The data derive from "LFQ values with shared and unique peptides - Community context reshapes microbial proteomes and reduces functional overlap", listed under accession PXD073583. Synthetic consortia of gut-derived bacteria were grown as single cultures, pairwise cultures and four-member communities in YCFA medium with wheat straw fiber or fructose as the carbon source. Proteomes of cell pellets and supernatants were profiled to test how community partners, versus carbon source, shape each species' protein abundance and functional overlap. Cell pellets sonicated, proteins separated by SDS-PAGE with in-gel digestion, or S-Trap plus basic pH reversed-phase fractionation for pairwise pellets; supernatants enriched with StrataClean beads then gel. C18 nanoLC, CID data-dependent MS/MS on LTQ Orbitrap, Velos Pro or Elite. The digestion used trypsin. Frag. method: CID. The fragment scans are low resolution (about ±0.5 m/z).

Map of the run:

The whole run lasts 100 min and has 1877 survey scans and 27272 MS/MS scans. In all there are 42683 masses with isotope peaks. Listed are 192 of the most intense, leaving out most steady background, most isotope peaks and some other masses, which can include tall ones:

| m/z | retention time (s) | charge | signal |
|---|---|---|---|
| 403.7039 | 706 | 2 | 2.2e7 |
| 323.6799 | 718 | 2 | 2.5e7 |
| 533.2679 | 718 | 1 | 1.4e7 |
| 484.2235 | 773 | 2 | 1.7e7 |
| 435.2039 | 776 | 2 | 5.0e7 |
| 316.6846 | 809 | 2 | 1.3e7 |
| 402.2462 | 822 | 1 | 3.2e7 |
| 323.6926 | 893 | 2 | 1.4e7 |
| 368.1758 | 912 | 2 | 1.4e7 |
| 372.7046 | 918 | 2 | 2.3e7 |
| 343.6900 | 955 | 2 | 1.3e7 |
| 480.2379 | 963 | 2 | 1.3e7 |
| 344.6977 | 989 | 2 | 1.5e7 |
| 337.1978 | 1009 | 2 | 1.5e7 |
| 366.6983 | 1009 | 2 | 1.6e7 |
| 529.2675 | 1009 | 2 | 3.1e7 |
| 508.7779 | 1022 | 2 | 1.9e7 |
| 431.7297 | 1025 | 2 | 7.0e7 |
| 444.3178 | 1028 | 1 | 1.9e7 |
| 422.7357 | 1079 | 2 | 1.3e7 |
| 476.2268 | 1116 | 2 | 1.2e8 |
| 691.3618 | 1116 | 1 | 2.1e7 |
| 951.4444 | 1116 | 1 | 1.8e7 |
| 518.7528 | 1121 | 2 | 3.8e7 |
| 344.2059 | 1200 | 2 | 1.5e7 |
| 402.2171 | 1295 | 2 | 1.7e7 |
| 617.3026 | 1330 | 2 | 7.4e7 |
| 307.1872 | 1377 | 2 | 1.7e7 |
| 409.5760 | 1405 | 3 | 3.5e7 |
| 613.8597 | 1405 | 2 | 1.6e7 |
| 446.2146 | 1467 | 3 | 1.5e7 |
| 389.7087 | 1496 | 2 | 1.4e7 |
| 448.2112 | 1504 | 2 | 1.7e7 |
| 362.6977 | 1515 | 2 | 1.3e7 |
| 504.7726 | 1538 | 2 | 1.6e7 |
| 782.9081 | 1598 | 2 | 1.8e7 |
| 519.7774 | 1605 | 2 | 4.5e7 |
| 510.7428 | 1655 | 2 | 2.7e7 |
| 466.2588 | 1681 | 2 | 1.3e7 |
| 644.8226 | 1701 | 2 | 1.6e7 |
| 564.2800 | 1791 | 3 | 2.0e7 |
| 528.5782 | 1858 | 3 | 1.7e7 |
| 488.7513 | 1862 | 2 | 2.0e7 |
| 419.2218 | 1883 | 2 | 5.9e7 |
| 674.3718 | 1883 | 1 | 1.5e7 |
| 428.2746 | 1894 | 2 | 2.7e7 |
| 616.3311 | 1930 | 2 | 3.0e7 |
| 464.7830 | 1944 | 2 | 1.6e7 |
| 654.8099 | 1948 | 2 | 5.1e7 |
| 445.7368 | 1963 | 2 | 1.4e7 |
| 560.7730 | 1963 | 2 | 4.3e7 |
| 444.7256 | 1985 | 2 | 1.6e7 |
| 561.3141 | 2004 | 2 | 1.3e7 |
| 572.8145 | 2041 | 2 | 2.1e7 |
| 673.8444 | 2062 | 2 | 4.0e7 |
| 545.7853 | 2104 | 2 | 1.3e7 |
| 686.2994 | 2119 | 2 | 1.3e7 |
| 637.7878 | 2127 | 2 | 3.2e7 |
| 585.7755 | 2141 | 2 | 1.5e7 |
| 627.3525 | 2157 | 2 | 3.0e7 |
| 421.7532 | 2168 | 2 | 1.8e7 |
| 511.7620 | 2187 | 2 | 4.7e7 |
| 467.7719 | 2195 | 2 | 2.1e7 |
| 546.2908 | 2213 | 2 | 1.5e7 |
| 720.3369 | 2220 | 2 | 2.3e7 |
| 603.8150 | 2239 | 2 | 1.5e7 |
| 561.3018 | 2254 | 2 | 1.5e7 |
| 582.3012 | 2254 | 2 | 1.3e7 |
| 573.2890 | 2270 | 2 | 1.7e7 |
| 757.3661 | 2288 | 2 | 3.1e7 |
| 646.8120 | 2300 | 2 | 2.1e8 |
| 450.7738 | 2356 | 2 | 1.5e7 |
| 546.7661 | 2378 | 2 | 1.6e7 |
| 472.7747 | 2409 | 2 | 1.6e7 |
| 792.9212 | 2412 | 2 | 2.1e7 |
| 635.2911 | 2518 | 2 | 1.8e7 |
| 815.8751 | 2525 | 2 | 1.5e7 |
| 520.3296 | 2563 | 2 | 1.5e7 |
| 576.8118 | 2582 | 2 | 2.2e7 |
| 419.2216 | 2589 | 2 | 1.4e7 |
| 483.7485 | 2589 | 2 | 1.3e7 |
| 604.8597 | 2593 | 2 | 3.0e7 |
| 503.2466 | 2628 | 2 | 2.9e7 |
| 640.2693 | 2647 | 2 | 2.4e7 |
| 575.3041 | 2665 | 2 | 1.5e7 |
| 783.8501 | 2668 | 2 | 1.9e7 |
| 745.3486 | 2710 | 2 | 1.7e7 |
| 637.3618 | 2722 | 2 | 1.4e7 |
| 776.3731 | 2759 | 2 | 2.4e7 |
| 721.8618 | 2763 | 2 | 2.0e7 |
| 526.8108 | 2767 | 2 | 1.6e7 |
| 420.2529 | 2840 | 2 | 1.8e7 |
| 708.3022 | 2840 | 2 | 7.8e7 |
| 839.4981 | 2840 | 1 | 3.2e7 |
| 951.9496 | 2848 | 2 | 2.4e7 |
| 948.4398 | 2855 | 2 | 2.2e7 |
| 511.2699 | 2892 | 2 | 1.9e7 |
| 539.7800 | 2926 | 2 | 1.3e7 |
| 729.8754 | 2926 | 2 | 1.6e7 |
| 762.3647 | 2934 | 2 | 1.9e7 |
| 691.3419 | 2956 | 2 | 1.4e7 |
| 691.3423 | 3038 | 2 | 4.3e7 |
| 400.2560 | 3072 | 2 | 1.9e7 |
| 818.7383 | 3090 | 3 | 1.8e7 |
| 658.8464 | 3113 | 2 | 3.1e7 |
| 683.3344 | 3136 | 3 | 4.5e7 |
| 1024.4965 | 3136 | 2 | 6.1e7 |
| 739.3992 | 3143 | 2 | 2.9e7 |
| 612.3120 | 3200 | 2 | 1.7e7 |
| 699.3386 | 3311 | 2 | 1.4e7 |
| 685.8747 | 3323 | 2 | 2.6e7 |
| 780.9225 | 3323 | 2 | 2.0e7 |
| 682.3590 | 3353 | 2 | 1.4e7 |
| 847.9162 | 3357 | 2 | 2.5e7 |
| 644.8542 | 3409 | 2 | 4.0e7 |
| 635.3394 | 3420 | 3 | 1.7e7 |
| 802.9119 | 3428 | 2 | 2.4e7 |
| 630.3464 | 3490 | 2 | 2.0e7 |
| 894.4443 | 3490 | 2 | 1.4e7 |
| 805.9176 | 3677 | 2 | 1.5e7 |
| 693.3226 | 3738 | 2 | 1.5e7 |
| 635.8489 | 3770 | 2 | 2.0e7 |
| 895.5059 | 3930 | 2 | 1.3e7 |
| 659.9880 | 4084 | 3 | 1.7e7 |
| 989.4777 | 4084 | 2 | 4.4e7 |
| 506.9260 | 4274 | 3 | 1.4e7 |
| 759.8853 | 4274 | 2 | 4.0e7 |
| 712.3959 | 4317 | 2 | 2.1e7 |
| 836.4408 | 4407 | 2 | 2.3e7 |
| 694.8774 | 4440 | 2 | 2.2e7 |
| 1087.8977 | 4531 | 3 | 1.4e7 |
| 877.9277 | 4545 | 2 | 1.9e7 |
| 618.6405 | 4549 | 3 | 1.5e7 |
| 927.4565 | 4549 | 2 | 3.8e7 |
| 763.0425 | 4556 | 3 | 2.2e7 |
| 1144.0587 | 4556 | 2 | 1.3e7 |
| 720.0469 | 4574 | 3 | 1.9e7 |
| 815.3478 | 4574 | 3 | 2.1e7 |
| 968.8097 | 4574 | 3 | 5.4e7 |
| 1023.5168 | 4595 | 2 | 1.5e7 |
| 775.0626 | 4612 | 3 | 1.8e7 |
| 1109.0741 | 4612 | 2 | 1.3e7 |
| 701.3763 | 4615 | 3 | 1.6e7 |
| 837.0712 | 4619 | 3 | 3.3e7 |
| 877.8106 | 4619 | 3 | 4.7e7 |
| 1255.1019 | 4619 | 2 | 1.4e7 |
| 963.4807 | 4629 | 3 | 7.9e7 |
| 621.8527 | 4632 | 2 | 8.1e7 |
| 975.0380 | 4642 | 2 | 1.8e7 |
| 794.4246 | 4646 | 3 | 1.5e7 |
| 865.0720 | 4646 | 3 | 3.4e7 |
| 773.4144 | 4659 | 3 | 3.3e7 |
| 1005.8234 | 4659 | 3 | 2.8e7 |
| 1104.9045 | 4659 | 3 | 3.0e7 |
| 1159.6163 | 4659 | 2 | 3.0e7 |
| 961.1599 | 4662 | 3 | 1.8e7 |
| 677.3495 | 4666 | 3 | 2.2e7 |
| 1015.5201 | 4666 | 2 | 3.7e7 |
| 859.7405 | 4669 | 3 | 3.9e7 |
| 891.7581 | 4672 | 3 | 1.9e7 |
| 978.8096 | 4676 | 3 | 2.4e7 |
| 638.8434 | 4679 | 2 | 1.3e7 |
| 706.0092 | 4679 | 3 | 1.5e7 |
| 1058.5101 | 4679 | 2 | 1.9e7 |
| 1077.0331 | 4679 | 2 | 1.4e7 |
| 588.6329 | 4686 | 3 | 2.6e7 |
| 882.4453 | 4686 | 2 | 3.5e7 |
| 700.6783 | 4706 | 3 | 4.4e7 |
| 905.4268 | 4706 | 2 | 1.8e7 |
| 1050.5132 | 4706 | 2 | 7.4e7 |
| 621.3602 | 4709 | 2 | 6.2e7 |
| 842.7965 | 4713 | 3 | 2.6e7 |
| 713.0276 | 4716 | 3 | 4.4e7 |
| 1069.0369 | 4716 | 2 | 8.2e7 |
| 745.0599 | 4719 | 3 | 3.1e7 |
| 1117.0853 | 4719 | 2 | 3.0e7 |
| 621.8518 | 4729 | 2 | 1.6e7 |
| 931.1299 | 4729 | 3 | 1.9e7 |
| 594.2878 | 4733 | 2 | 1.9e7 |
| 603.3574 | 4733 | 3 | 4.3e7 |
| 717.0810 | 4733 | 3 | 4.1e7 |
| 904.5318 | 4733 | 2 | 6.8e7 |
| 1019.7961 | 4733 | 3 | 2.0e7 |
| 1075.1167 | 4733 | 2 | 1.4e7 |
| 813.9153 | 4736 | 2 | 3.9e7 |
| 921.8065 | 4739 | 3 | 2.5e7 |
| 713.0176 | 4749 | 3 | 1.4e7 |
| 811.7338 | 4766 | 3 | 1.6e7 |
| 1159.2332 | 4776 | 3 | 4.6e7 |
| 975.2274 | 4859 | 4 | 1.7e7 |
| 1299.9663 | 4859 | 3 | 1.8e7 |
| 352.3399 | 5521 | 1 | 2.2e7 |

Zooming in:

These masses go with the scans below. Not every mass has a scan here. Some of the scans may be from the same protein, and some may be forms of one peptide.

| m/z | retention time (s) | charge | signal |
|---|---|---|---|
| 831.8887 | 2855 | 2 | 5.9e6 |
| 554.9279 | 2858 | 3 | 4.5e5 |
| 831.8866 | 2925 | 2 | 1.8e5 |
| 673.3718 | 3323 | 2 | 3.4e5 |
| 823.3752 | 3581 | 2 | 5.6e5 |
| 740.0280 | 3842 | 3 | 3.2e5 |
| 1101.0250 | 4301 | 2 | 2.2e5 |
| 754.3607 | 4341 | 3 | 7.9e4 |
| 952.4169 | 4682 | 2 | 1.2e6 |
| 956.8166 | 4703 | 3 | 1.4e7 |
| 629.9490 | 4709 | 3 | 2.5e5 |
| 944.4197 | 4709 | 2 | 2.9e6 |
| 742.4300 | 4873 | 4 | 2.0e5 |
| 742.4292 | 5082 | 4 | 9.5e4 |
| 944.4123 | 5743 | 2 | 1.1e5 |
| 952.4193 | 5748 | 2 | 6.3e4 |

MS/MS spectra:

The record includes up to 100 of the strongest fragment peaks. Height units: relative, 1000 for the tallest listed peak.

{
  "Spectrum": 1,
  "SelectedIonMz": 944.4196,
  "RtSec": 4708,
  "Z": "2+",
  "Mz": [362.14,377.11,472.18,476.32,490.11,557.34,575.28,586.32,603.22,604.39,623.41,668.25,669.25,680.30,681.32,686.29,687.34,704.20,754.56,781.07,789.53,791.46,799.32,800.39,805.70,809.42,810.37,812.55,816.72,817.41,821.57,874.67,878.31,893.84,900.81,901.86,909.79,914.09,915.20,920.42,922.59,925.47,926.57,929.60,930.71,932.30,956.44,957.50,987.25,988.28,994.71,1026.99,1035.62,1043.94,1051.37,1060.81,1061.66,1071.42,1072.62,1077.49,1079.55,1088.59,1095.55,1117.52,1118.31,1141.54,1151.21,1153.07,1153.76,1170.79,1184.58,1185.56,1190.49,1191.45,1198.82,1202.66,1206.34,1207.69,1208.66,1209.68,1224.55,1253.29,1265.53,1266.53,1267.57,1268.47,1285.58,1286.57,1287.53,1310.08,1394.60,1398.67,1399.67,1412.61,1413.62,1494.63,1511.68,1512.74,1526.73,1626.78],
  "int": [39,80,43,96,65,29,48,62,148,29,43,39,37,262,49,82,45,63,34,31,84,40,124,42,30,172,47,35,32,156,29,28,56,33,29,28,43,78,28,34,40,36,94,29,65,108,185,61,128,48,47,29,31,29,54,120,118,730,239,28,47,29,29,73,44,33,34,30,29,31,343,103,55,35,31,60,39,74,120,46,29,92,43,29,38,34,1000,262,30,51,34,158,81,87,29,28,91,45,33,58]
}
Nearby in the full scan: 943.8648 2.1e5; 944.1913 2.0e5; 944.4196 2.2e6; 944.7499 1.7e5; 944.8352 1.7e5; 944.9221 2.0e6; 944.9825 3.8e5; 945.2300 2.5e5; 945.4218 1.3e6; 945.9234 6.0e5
Fragment annotation: 377.11 is y3 +DDK; 476.32 is y4 +V; 623.41 is y5 +F; 680.30 is y6 +G; 809.42 is y7 +E; 956.44 is y8 +F; 1071.42 is y9 +D; 1184.58 is y10 +L; 1285.58 is y11 +T; 1398.67 is y12 +I; 1526.73 is y13 +Q; 362.14 is b3 +MDD; 490.11 is b4 +Q; 603.22 is b5 +I; 704.20 is b6 +T; 817.41 is b7 +L; 932.30 is b8 +D; 1079.55 is b9 +F; 1208.66 is b10 +E; 1265.53 is b11 +G; 1412.61 is b12 +F; 1511.68 is b13 +V; 1626.78 is b14 +D; 1267.57 is y11-H2O; 472.18 is b4-H2O; 586.32 is b5-NH3; 686.29 is b6-H2O; 799.32 is b7-H2O; 1190.49 is b10-H2O; 1394.60 is b12-H2O; 1494.63 is b13-NH3; 575.28 is a5; 789.53 is a7; 604.39 is b5 13C; 681.32 is y6 13C; 810.37 is y7 13C; 957.50 is y8 13C; 1072.62 is y9 13C; 1185.56 is y10 13C; 1209.68 is b10 13C; 1266.53 is b11 13C; 1286.57 is y11 13C; 1399.67 is y12 13C; 1413.62 is b12 13C; 1512.74 is b13 13C
Rank 1: MDDQITLDFEGFVDDK
Certainty: 99%

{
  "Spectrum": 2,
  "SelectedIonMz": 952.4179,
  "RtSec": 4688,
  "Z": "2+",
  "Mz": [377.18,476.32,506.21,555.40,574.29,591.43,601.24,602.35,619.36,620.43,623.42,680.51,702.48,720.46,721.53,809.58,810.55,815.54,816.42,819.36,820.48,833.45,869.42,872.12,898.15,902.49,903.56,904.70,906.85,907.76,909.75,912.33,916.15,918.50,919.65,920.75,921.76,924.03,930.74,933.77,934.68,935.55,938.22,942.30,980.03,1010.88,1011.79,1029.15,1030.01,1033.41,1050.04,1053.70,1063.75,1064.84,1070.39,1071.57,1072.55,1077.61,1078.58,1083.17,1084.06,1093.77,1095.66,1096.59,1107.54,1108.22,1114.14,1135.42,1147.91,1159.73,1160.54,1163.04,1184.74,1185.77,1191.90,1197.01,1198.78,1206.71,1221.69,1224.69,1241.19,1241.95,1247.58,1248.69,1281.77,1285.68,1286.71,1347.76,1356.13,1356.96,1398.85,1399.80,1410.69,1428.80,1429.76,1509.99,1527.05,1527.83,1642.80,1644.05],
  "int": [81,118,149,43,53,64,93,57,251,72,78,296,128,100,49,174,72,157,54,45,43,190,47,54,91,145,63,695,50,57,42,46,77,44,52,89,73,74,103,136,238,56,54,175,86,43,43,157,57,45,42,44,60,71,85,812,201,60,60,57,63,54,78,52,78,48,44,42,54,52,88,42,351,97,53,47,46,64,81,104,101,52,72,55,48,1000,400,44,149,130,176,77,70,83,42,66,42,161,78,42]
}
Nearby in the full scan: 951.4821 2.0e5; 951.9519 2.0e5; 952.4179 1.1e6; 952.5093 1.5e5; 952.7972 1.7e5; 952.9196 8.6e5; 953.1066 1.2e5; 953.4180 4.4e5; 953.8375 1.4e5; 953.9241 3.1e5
Against scan 1, this peptide measures about 16.00 Da heavier. The peaks in common include scan 1's y4, y5, y6, y7, y9, y10, y11 and y12. Moved by the same mass: that scan's b4 to 506.21, b5 to 619.36, b6 to 720.46, b7 to 833.45, b9 to 1095.66.
Fragment annotation: 377.18 is y3 +DDK; 476.32 is y4 +V; 623.42 is y5 +F; 680.51 is y6 +G; 809.58 is y7 +E; 1071.57 is y9 +DF; 1184.74 is y10 +L; 1285.68 is y11 +T; 1398.85 is y12 +I; 506.21 is b4; 619.36 is b5 +I; 720.46 is b6 +T; 833.45 is b7 +L; 1095.66 is b9 +DF; 1224.69 is b10 +E; 1281.77 is b11 +G; 1428.80 is b12 +F; 1527.83 is b13 +V; 1642.80 is b14 +D; 601.24 is b5-H2O; 702.48 is b6-H2O; 815.54 is b7-H2O; 1077.61 is b9-H2O; 1078.58 is b9-NH3; 1206.71 is b10-H2O; 1410.69 is b12-H2O; 591.43 is a5; 620.43 is b5 13C; 721.53 is b6 13C; 810.55 is y7 13C; 1072.55 is y9 13C; 1096.59 is b9 13C; 1185.77 is y10 13C; 1286.71 is y11 13C; 1399.80 is y12 13C; 1429.76 is b12 13C
Rank 1: M[+15.9949]DDQITLDFEGFVDDK
Certainty: 99%

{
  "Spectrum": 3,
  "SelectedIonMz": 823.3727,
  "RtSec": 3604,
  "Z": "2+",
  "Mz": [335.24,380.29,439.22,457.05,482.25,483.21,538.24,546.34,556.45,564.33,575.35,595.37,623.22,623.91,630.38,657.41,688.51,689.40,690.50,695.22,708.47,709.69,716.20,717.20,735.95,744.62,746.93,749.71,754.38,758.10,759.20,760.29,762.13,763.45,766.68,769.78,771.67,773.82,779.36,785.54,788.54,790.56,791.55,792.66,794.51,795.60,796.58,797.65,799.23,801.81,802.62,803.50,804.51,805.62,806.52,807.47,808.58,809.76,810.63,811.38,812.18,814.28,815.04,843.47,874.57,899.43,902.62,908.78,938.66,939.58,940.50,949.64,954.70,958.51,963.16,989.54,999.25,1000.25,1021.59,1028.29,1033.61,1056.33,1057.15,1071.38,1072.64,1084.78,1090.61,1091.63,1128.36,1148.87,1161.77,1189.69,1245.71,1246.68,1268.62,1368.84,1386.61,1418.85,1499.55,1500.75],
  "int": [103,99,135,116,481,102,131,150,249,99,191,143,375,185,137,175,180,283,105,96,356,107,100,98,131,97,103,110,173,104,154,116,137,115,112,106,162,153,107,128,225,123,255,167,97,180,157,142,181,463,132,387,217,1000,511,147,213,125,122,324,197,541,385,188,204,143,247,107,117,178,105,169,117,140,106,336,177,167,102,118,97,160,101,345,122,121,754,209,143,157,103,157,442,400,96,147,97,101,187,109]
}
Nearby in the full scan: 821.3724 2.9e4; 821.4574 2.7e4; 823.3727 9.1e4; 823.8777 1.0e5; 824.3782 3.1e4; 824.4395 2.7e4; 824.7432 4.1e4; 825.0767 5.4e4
Fragment annotation: 575.35 is y5; 688.51 is y6 +I; 803.50 is y7 +D; 874.57 is y8 +A; 989.54 is y9 +D; 1090.61 is y10 +T; 1189.69 is y11 +V; 595.37 is y11++; 657.41 is b6; 843.47 is b8 +DA; 958.51 is b9 +D; 1071.38 is b10 +I; 1386.61 is b13 +DAE; 439.22 is b4-H2O; 538.24 is b5-H2O; 754.38 is b7-H2O; 814.28 is parent-H2O++; 804.51 is y7 13C; 1091.63 is y10 13C
Rank 1: [-17.0265]-QDTEVTDADIDAEIK
Certainty: 99%

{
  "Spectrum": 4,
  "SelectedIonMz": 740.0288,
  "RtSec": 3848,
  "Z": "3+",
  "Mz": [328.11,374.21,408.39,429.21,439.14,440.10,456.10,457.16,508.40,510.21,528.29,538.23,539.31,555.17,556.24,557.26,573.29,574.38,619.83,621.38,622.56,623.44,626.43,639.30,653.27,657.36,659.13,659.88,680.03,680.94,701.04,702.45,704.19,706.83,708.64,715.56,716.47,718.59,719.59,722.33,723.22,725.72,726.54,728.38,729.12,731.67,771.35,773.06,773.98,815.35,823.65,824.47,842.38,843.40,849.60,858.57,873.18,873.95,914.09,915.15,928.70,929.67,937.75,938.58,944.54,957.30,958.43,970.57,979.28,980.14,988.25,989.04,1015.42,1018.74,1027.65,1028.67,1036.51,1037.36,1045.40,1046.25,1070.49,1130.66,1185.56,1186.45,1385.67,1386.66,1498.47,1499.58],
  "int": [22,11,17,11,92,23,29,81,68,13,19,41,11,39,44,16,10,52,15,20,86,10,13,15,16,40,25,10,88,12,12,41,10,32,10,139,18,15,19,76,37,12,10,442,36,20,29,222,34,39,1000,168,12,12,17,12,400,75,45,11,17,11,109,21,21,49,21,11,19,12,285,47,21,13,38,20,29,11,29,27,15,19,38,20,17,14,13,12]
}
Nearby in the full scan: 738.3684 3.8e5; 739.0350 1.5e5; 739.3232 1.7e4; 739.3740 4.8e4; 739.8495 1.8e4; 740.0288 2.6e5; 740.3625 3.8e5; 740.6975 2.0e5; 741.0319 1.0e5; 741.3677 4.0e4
Fragment annotation: 574.38 is y5; 944.54 is y8 +EIK; 1015.42 is y9 +A; 508.40 is y9++; 622.56 is y11++ +ID; 680.03 is y12++ +D; 715.56 is y13++ +A; 773.06 is y14++ +D; 823.65 is y15++ +T; 873.18 is y16++ +V; 937.75 is y17++ +E; 988.25 is y18++ +T; 659.13 is y18+++; 1045.40 is y19++ +D; 328.11 is b3-NH3; 456.10 is b4-H2O; 457.16 is b4-NH3; 555.17 is b5-H2O; 657.36 is b6-NH3; 771.35 is b7-H2O; 957.30 is b9-H2O; 1185.56 is b11-H2O; 914.09 is b17-H2O++; 1027.65 is b19-H2O++; 1186.45 is b11-H2O 13C
Rank 1: QDTEVTDADIDAEIKAELNK
Certainty: 99%

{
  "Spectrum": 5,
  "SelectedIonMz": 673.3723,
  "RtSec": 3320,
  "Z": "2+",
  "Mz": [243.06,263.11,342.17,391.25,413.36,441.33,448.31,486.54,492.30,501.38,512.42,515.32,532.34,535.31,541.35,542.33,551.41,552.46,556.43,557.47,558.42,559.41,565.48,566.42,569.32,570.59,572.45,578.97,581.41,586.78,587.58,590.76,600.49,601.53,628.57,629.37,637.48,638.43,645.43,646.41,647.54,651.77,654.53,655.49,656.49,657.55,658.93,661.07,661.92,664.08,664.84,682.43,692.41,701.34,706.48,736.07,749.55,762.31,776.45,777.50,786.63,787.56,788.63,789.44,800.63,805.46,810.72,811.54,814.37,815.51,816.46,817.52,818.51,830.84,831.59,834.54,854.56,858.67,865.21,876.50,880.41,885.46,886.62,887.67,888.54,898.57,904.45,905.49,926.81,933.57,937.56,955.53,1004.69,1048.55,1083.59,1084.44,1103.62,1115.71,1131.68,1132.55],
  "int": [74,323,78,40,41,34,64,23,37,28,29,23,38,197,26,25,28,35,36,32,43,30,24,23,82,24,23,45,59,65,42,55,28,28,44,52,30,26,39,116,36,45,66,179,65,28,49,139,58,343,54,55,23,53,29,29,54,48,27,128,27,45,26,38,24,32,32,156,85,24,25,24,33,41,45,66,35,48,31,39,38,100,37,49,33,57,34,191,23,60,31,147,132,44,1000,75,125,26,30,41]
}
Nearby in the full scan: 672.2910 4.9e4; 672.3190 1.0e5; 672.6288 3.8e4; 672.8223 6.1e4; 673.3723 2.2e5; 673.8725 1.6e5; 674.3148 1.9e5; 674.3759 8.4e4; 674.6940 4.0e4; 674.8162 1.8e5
Fragment annotation: 263.11 is y2 +PF; 391.25 is y3 +K; 448.31 is y4 +G; 535.31 is y5 +S; 777.50 is y7 +IE; 905.49 is y8 +Q; 1004.69 is y9 +V; 1103.62 is y10 +V; 243.06 is b2 +IE; 342.17 is b3 +V; 441.33 is b4 +V; 569.32 is b5 +Q; 682.43 is b6 +I; 811.54 is b7 +E; 898.57 is b8 +S; 955.53 is b9 +G; 1083.59 is b10 +K; 646.41 is y6-H2O; 551.41 is b5-H2O; 937.56 is b9-H2O; 413.36 is a4; 541.35 is a5; 664.08 is parent-H2O++; 647.54 is y6-H2O 13C; 1084.44 is b10 13C
Rank 1: IEVVQIESGKPF
Certainty: 99%

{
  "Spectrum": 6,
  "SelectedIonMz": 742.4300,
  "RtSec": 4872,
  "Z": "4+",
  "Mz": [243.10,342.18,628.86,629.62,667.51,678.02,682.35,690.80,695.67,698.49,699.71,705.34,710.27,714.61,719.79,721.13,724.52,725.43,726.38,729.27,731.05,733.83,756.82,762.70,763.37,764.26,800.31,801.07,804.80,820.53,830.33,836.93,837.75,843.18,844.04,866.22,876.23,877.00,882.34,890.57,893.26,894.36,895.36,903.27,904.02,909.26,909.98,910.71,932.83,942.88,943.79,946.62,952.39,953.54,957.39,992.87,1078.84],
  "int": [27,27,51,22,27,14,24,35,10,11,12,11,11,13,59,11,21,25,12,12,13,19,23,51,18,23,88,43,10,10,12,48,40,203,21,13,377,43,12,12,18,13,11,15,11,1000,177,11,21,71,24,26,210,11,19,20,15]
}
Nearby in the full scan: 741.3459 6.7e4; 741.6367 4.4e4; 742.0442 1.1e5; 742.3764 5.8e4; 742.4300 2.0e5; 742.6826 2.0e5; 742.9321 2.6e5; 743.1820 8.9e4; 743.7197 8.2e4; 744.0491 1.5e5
Relative to scan 5, this peptide measures about 1620.96 Da heavier. Shared peaks include that scan's b2, b3 and b6.
Fragment annotation: 667.51 is y7; 764.26 is y15++; 942.88 is y18++ +PFI; 628.86 is y18+++; 762.70 is y22+++; 800.31 is y23+++ +I; 843.18 is y24+++ +Q; 876.23 is y25+++ +V; 909.26 is y26+++ +V; 243.10 is b2 +IE; 342.18 is b3 +V; 682.35 is b6 +VQI
Rank 1: IEVVQIESGKPFIFTAEVALKPPVGLGK
Certainty: 90%

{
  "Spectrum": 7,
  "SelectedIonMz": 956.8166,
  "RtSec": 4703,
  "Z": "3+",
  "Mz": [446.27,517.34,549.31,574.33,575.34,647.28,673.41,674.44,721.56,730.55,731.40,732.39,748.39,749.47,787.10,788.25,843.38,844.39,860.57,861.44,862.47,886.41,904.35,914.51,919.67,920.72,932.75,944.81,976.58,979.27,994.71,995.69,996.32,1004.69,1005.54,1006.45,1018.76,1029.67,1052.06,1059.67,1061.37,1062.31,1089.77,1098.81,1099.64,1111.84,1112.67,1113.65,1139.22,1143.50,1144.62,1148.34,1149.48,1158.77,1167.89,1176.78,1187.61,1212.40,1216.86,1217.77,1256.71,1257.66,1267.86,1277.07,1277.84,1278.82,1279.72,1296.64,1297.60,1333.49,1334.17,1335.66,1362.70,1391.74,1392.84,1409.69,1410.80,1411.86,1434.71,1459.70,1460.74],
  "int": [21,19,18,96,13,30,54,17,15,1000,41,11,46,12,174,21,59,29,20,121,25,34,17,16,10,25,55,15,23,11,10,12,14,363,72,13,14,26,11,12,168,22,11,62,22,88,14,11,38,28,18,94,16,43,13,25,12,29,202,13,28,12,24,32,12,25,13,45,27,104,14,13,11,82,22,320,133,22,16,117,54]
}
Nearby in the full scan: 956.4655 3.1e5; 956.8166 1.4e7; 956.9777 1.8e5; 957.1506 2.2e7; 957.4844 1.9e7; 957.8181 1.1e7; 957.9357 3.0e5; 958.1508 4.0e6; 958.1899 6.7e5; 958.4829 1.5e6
Fragment annotation: 446.27 is y4; 574.33 is y6 +GA; 673.41 is y7 +V; 1029.67 is y10 +DQL; 1158.77 is y11 +E; 1459.70 is y14 +PGF; 730.55 is y14++; 787.10 is y15++ +I; 932.75 is y18++ +GSF; 1004.69 is y20++ +GS; 1061.37 is y21++ +I; 1111.84 is y22++ +T; 1216.86 is y24++ +PL; 647.28 is b6; 748.39 is b7 +T; 861.44 is b8 +I; 1005.54 is b10 +GS; 1296.64 is b13 +GSF; 1409.69 is b14 +I; 1148.34 is b22++; 1176.78 is b23++ +G; 1333.49 is b26++ +AEI; 843.38 is b8-H2O; 1391.74 is b14-H2O; 1139.22 is b22-H2O++; 575.34 is y6 13C; 674.44 is y7 13C; 749.47 is b7 13C; 844.39 is b8-H2O 13C; 862.47 is b8 13C; 1006.45 is b10 13C; 1297.60 is b13 13C; 1392.84 is b14-H2O 13C; 1410.80 is b14 13C; 1460.74 is y14 13C
Rank 1: GTDYPLTIGSGSFIPGFEDQLVGAEIGK
Certainty: 99%

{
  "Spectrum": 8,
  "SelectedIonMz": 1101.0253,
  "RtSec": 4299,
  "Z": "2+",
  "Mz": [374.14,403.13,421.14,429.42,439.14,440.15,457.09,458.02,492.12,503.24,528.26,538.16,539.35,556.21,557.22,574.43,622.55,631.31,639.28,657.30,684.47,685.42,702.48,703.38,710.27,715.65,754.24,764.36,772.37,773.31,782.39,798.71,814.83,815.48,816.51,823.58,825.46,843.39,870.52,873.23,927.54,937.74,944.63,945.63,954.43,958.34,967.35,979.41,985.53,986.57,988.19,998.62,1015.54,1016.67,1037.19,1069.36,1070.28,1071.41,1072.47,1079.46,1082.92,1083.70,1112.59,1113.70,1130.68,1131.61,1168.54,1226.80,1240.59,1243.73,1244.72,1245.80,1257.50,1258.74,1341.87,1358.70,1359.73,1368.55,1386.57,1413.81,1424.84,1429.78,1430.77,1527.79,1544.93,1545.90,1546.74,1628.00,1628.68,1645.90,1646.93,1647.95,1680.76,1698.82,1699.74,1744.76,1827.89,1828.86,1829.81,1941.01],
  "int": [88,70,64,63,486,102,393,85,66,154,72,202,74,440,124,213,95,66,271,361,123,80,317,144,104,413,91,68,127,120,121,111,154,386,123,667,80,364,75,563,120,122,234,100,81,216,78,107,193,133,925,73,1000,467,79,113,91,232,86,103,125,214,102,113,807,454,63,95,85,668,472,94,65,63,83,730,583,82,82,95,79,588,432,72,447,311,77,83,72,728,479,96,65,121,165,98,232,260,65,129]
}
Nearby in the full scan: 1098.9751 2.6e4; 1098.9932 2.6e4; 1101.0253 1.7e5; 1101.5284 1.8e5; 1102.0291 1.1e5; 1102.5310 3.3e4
Relative to scan 4, the neutral mass is about 17.03 Da lighter. Shared peaks include that scan's y8, y9, y11++, y13++, y15++, y16++, y17++ and y18++.
Fragment annotation: 374.14 is y3 +LNK; 503.24 is y4 +E; 574.43 is y5 +A; 702.48 is y6 +K; 815.48 is y7 +I; 944.63 is y8 +E; 1015.54 is y9 +A; 1130.68 is y10 +D; 1243.73 is y11 +I; 622.55 is y11++; 1358.70 is y12 +D; 1429.78 is y13 +A; 715.65 is y13++; 1544.93 is y14 +D; 1645.90 is y15 +T; 823.58 is y15++; 873.23 is y16++ +V; 937.74 is y17++ +E; 988.19 is y18++ +T; 457.09 is b4; 556.21 is b5 +V; 657.30 is b6 +T; 772.37 is b7 +D; 843.39 is b8 +A; 958.34 is b9 +D; 1071.41 is b10 +I; 1257.50 is b12 +DA; 1386.57 is b13 +E; 1698.82 is b16 +IKA; 1827.89 is b17 +E; 1941.01 is b18 +L; 684.47 is y6-H2O; 927.54 is y8-NH3; 998.62 is y9-NH3; 1112.59 is y10-H2O; 1527.79 is y14-NH3; 1628.68 is y15-NH3; 439.14 is b4-H2O; 538.16 is b5-H2O; 639.28 is b6-H2O; 754.24 is b7-H2O; 825.46 is b8-H2O; 1168.54 is b11-H2O; 1240.59 is b12-NH3; 1368.55 is b13-H2O; 1680.76 is b16-H2O; 528.26 is a5; 458.02 is b4 13C; 557.22 is b5 13C; 703.38 is y6 13C; 816.51 is y7 13C; 945.63 is y8 13C; 1016.67 is y9 13C; 1072.47 is b10 13C; 1131.61 is y10 13C; 1244.72 is y11 13C; 1359.73 is y12 13C; 1430.77 is y13 13C; 1545.90 is y14 13C; 1646.93 is y15 13C; 1828.86 is b17 13C
Rank 1: [-17.0265]-QDTEVTDADIDAEIKAELNK
Certainty: 99%

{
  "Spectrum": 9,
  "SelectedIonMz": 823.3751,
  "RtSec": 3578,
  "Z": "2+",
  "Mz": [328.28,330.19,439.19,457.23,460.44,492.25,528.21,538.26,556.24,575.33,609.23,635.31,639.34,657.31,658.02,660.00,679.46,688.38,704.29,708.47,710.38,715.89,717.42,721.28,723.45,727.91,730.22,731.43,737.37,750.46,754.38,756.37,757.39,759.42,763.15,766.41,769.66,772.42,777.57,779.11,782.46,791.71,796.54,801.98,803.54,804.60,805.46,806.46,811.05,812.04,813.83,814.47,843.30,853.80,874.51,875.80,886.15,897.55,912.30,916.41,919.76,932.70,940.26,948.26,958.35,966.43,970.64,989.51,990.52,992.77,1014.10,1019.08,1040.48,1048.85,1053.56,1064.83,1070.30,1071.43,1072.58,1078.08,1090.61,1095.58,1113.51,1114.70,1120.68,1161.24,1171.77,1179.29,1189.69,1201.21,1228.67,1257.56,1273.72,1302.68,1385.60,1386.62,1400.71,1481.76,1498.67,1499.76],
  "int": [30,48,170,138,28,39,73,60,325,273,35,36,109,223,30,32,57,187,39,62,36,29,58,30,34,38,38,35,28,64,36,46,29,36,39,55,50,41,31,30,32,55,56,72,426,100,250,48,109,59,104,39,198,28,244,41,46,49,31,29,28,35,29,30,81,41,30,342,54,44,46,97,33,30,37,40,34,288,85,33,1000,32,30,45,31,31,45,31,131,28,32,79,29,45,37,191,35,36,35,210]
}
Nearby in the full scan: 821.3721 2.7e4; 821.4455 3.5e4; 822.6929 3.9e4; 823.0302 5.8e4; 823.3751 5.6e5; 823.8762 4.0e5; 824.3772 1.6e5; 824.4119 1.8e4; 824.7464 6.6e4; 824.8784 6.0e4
The same precursor as scan 3 and at about the same time. The peaks in common include scan 3's b13, y5, y6, y7, y8, y9, y10 and y11.
Fragment annotation: 460.44 is y4; 575.33 is y5 +D; 688.38 is y6 +I; 803.54 is y7 +D; 874.51 is y8 +A; 989.51 is y9 +D; 1090.61 is y10 +T; 1189.69 is y11 +V; 328.28 is b3 +[-17.0265]-QDT; 457.23 is b4 +E; 556.24 is b5 +V; 657.31 is b6 +T; 772.42 is b7 +D; 843.30 is b8 +A; 958.35 is b9 +D; 1071.43 is b10 +I; 1257.56 is b12 +DA; 1386.62 is b13 +E; 1499.76 is b14 +I; 439.19 is b4-H2O; 538.26 is b5-H2O; 639.34 is b6-H2O; 754.38 is b7-H2O; 1053.56 is b10-H2O; 1481.76 is b14-H2O; 528.21 is a5; 804.60 is y7 13C; 990.52 is y9 13C
Rank 1: [-17.0265]-QDTEVTDADIDAEIK
Certainty: 99%

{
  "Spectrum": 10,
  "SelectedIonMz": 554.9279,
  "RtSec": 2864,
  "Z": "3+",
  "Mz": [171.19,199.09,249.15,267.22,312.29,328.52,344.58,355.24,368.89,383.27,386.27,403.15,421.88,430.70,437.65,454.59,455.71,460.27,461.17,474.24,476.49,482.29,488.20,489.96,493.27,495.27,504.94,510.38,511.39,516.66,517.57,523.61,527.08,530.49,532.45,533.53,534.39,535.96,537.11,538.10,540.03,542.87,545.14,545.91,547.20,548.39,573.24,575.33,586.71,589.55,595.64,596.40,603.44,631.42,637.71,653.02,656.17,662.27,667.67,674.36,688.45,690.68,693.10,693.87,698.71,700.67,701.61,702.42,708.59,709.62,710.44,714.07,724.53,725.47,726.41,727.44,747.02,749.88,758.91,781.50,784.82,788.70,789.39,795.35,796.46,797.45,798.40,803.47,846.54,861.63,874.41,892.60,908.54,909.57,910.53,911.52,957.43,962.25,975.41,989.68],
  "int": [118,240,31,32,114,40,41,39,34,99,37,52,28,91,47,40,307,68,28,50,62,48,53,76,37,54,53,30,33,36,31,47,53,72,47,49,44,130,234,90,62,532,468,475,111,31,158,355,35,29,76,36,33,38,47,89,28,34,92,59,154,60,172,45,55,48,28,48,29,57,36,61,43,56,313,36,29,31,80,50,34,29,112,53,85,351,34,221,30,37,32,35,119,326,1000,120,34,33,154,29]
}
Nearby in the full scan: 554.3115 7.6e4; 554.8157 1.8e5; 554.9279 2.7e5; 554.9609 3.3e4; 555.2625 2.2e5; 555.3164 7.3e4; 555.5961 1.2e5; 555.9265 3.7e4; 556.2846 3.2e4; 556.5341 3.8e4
Relative to scan 9, this peptide measures about 17.03 Da heavier. The peaks in common include that scan's y4, y5, y6, y7 and y8. Shifted by that mass: scan 9's b4 to 474.24, b5 to 573.24, b6 to 674.36, b7 to 789.39, b9 to 975.41.
Fragment annotation: 460.27 is y4; 575.33 is y5 +D; 688.45 is y6 +I; 803.47 is y7 +D; 874.41 is y8 +A; 495.27 is y9++ +D; 545.91 is y10++ +T; 474.24 is b4; 573.24 is b5 +V; 674.36 is b6 +T; 789.39 is b7 +D; 430.70 is b8++ +A; 975.41 is b9 +D; 545.14 is b10++ +I; 535.96 is b10-H2O++; 758.91 is b14++ or y14-H2O++; 461.17 is y4 13C
Rank 1: QDTEVTDADIDAEIK
Certainty: 99%

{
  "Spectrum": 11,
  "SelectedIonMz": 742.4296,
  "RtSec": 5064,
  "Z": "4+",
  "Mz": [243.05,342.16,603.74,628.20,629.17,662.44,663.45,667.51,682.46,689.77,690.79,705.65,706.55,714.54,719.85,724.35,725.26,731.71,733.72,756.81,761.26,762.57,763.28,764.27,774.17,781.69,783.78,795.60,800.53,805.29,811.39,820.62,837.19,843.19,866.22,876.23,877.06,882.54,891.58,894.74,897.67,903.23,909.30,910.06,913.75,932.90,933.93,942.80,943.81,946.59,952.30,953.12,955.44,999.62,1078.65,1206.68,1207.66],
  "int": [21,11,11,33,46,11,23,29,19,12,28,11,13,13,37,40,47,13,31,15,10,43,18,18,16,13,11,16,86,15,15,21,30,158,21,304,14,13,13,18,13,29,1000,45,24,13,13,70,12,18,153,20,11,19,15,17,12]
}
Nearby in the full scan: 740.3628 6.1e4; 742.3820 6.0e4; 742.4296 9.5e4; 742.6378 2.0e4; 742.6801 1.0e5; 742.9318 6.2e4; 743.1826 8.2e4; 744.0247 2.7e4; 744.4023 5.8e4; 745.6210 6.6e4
The same precursor as scan 6, but 3 min later. Shared peaks include that scan's b2, y7, y18++, y22+++, y23+++, y24+++, y25+++ and y26+++.
Fragment annotation: 667.51 is y7; 820.62 is y16++; 942.80 is y18++ +PF; 762.57 is y22+++; 800.53 is y23+++ +I; 843.19 is y24+++ +Q; 876.23 is y25+++ +V; 909.30 is y26+++ +V; 952.30 is y27+++ +E; 243.05 is b2 +IE
Rank 1: IEVVQIESGKPFIFTAEVALKPPVGLGK
Certainty: 99%

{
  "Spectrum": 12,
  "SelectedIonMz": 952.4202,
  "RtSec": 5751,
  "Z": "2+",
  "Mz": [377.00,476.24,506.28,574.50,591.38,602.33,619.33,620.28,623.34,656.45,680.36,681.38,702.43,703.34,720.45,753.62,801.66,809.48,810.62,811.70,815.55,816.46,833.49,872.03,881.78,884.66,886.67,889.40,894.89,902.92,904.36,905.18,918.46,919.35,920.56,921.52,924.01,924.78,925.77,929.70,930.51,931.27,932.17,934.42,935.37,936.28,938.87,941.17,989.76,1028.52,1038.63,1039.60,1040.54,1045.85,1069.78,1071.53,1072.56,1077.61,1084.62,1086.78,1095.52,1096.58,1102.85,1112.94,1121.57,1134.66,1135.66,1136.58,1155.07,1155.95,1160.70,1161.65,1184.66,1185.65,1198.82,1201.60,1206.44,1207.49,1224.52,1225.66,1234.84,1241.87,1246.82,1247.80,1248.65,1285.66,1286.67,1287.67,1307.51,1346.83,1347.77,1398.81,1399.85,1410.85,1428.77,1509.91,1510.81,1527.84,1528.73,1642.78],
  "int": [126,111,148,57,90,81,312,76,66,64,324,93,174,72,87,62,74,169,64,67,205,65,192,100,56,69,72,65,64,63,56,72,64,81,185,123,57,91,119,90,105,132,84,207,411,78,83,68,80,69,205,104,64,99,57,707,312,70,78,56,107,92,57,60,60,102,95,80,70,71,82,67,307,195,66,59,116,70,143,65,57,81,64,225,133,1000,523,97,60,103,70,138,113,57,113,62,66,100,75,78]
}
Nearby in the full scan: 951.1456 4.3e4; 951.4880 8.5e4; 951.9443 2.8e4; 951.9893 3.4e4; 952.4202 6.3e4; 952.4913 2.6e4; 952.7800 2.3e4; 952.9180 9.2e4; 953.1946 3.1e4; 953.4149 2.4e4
Same precursor as scan 2, but 18 min later. Recurring here: scan 2's y4, y5, y6, y7, y9, y10, y11 and y12.
Fragment annotation: 476.24 is y4; 623.34 is y5 +F; 680.36 is y6 +G; 809.48 is y7 +E; 1071.53 is y9 +DF; 1184.66 is y10 +L; 1285.66 is y11 +T; 1398.81 is y12 +I; 506.28 is b4; 619.33 is b5 +I; 720.45 is b6 +T; 833.49 is b7 +L; 1095.52 is b9 +DF; 1224.52 is b10 +E; 1428.77 is b12 +GF; 1527.84 is b13 +V; 1642.78 is b14 +D; 602.33 is b5-NH3; 702.43 is b6-H2O; 815.55 is b7-H2O; 930.51 is b8-H2O; 1077.61 is b9-H2O; 1510.81 is b13-NH3; 591.38 is a5; 620.28 is b5 13C; 681.38 is y6 13C; 810.62 is y7 13C; 1072.56 is y9 13C; 1096.58 is b9 13C; 1185.65 is y10 13C; 1225.66 is b10 13C; 1286.67 is y11 13C; 1399.85 is y12 13C; 1528.73 is b13 13C
Rank 1: M[+15.9949]DDQITLDFEGFVDDK
Certainty: 98%

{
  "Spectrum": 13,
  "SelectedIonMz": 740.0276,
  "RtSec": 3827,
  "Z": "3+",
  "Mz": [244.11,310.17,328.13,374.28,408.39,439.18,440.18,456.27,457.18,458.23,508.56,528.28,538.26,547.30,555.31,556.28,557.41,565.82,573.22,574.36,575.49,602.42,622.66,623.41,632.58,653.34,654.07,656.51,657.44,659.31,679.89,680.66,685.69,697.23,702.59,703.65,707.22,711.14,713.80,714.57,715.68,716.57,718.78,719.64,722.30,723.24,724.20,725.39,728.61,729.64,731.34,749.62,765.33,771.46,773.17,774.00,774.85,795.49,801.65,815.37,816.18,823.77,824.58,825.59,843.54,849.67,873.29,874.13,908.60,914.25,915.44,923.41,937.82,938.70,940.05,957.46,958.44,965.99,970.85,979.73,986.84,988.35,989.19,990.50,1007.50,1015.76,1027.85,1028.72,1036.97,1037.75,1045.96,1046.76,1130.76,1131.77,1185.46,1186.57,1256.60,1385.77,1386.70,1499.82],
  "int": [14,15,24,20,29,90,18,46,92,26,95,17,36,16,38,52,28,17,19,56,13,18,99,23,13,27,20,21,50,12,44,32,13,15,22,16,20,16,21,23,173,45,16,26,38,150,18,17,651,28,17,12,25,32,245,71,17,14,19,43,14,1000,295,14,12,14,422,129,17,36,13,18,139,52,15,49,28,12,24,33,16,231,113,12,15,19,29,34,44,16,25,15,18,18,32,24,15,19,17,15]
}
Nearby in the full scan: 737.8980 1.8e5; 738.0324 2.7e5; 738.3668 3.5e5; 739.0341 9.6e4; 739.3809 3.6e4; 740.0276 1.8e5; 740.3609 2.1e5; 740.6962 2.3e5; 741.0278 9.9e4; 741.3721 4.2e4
The same precursor as scan 4 and at about the same time. Shared peaks include scan 4's y11++, y12++, y13++, y14++, y15++, y16++, y17++ and y18++.
Fragment annotation: 574.36 is y5; 815.37 is y7 +IK; 408.39 is y7++; 508.56 is y9++ +AE; 622.66 is y11++ +ID; 679.89 is y12++ +D; 715.68 is y13++ +A; 773.17 is y14++ +D; 823.77 is y15++ +T; 873.29 is y16++ +V; 937.82 is y17++ +E; 988.35 is y18++ +T; 328.13 is b3-NH3; 456.27 is b4-H2O; 457.18 is b4-NH3; 555.31 is b5-H2O; 771.46 is b7-H2O; 957.46 is b9-H2O; 1185.46 is b11-H2O; 458.23 is b4-NH3 13C; 575.49 is y5 13C; 816.18 is y7 13C; 1186.57 is b11-H2O 13C
Rank 1: QDTEVTDADIDAEIKAELNK
Certainty: 99%

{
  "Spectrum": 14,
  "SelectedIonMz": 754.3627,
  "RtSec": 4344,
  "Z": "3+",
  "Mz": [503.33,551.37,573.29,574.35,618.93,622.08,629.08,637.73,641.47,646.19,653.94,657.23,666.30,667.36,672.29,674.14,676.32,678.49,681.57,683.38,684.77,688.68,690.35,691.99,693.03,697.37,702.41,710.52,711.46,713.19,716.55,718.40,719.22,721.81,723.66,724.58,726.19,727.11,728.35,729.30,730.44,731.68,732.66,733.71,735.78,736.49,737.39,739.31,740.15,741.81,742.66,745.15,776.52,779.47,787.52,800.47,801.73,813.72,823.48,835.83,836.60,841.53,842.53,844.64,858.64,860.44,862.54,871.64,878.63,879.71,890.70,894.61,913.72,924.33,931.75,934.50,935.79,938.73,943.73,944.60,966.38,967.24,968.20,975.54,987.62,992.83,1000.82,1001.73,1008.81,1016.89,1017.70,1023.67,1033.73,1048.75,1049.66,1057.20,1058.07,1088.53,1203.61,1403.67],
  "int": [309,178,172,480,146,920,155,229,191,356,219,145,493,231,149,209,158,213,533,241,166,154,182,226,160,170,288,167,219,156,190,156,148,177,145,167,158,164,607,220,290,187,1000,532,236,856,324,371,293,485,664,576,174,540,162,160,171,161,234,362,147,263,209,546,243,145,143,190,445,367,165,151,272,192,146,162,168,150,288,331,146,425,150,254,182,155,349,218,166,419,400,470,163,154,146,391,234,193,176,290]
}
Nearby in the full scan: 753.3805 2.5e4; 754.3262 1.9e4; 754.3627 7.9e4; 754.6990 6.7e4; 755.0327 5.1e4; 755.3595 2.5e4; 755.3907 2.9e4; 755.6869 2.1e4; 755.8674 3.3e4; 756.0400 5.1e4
Against scan 4, the neutral mass is about 43.00 Da heavier. Recurring here: scan 4's y5. Shifted by that mass, divided by the ion's charge: scan 4's y8 to 987.62, y16++ to 894.61.
Fragment annotation: 503.33 is y4; 574.35 is y5 +A; 858.64 is y7 +IK[+43.0058]; 987.62 is y8 +E; 894.61 is y16++; 573.29 is b5; 860.44 is b8 +TDA; 975.54 is b9 +D; 1088.53 is b10 +I; 1203.61 is b11 +D; 637.73 is b12++ +A; 1403.67 is b13 +E; 702.41 is b13++; 844.64 is b15++ +IK[+43.0058]; 944.60 is b17++ +AE; 1000.82 is b18++ +L; 841.53 is y7-NH3; 657.23 is b6-NH3
Rank 1: QDTEVTDADIDAEIK[+43.0058]AELNK
Certainty: 90%

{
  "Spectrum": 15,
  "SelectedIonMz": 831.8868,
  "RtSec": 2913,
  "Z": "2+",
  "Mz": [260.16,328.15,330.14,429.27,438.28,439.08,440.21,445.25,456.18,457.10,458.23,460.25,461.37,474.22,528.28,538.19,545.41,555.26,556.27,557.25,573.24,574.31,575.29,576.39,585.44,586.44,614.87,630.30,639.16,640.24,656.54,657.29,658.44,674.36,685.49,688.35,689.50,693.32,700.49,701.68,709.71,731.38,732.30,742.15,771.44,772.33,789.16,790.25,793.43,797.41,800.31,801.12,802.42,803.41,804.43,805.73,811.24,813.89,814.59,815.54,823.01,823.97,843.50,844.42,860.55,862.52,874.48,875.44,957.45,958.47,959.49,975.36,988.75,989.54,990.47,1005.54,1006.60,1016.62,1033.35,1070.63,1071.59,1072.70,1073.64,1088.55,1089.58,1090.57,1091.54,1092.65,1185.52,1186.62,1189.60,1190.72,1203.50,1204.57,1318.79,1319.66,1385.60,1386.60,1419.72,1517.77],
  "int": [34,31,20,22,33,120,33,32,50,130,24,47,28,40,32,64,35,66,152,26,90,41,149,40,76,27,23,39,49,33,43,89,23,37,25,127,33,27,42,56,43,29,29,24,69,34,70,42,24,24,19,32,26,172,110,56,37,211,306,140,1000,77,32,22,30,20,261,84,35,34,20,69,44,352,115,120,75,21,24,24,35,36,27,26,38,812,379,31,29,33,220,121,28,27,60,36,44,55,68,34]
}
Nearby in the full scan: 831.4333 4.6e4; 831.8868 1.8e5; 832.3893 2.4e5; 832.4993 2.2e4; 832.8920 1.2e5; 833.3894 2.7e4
The same neutral mass as scan 10, at another charge. Shared peaks include that scan's b5, b6, b9, y4, y5, y6, y7 and y8.
Fragment annotation: 260.16 is y2 +IK; 460.25 is y4 +AE; 575.29 is y5 +D; 688.35 is y6 +I; 803.41 is y7 +D; 874.48 is y8 +A; 989.54 is y9 +D; 1090.57 is y10 +T; 1189.60 is y11 +V; 1419.72 is y13 +TE; 474.22 is b4; 573.24 is b5 +V; 674.36 is b6 +T; 975.36 is b9 +DAD; 1088.55 is b10 +I; 1203.50 is b11 +D; 1517.77 is y14-NH3; 328.15 is b3-NH3; 456.18 is b4-H2O; 457.10 is b4-NH3; 555.26 is b5-H2O; 556.27 is b5-NH3; 657.29 is b6-NH3; 957.45 is b9-H2O; 1185.52 is b11-H2O; 1385.60 is b13-H2O; 1386.60 is b13-NH3; 823.01 is parent-H2O++; 458.23 is b4-NH3 13C; 574.31 is b5 13C; 576.39 is y5 13C; 658.44 is b6-NH3 13C; 689.50 is y6 13C; 804.43 is y7 13C; 875.44 is y8 13C; 990.47 is y9 13C; 1091.54 is y10 13C; 1190.72 is y11 13C; 1204.57 is b11 13C
Rank 1: QDTEVTDADIDAEIK
Certainty: 99%

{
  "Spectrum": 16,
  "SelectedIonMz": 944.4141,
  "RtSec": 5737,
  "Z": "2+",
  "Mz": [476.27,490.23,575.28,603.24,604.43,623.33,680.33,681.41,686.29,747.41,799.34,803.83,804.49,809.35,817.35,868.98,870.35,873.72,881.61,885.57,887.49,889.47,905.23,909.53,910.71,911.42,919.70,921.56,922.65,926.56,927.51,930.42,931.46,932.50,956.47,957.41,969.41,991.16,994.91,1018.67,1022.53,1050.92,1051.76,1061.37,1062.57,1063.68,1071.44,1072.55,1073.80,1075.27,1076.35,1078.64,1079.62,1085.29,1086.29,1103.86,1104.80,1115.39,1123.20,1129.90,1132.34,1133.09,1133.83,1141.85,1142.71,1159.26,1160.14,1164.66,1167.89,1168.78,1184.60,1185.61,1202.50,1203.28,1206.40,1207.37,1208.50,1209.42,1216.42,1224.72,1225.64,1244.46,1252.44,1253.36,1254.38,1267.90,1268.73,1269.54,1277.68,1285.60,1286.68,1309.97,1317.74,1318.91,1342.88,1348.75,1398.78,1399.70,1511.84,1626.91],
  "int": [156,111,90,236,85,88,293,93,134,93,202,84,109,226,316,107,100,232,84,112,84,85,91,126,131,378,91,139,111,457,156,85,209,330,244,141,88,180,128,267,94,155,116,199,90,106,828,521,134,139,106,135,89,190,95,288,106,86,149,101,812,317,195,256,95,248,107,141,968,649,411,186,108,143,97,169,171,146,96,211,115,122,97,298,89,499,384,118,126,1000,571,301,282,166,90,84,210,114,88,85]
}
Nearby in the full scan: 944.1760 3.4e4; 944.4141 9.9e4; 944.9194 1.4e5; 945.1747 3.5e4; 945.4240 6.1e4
The same precursor as scan 1, but 17 min later. Recurring here: scan 1's y5, y6, y7, y8, y9, y10, y11 and y12.
Fragment annotation: 476.27 is y4; 623.33 is y5 +F; 680.33 is y6 +G; 809.35 is y7 +E; 956.47 is y8 +F; 1071.44 is y9 +D; 1184.60 is y10 +L; 1285.60 is y11 +T; 1398.78 is y12 +I; 490.23 is b4; 603.24 is b5 +I; 817.35 is b7 +TL; 932.50 is b8 +D; 1208.50 is b10 +FE; 686.29 is b6-H2O; 799.34 is b7-H2O; 575.28 is a5; 604.43 is b5 13C; 681.41 is y6 13C; 957.41 is y8 13C; 1072.55 is y9 13C; 1185.61 is y10 13C; 1209.42 is b10 13C; 1286.68 is y11 13C; 1399.70 is y12 13C
Rank 1: MDDQITLDFEGFVDDK
Certainty: 90%

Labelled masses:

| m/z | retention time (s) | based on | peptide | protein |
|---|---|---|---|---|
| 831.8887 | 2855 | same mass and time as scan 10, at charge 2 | QDTEVTDADIDAEIK | tig |
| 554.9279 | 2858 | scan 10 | QDTEVTDADIDAEIK | tig |
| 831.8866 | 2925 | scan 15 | QDTEVTDADIDAEIK | tig |
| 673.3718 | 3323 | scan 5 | IEVVQIESGKPF | tig |
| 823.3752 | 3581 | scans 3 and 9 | [-17.0265]-QDTEVTDADIDAEIK | tig |
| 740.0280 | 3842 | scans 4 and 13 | QDTEVTDADIDAEIKAELNK | tig |
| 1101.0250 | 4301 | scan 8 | [-17.0265]-QDTEVTDADIDAEIKAELNK | tig |
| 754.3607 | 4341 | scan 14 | QDTEVTDADIDAEIK[+43.0058]AELNK | tig |
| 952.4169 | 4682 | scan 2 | M[+15.9949]DDQITLDFEGFVDDK | tig |
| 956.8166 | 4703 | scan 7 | GTDYPLTIGSGSFIPGFEDQLVGAEIGK | tig |
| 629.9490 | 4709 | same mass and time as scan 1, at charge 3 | MDDQITLDFEGFVDDK | tig |
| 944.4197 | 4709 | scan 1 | MDDQITLDFEGFVDDK | tig |
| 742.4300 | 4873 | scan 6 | IEVVQIESGKPFIFTAEVALKPPVGLGK | tig |
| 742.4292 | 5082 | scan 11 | IEVVQIESGKPFIFTAEVALKPPVGLGK | tig |
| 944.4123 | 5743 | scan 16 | MDDQITLDFEGFVDDK | tig |
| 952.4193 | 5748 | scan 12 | M[+15.9949]DDQITLDFEGFVDDK | tig |

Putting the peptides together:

- Scans 1, 2, 3, 4, 5, 6, 7, 8, 9, 10, 11, 12, 13, 14, 15 and 16: 6 peptides of Trigger factor (tig, A0A1M6FL79, Butyrivibrio fibrisolvens). These scans cover residues 93-120, 129-148, 162-177 and 184-211 of its 488 residues.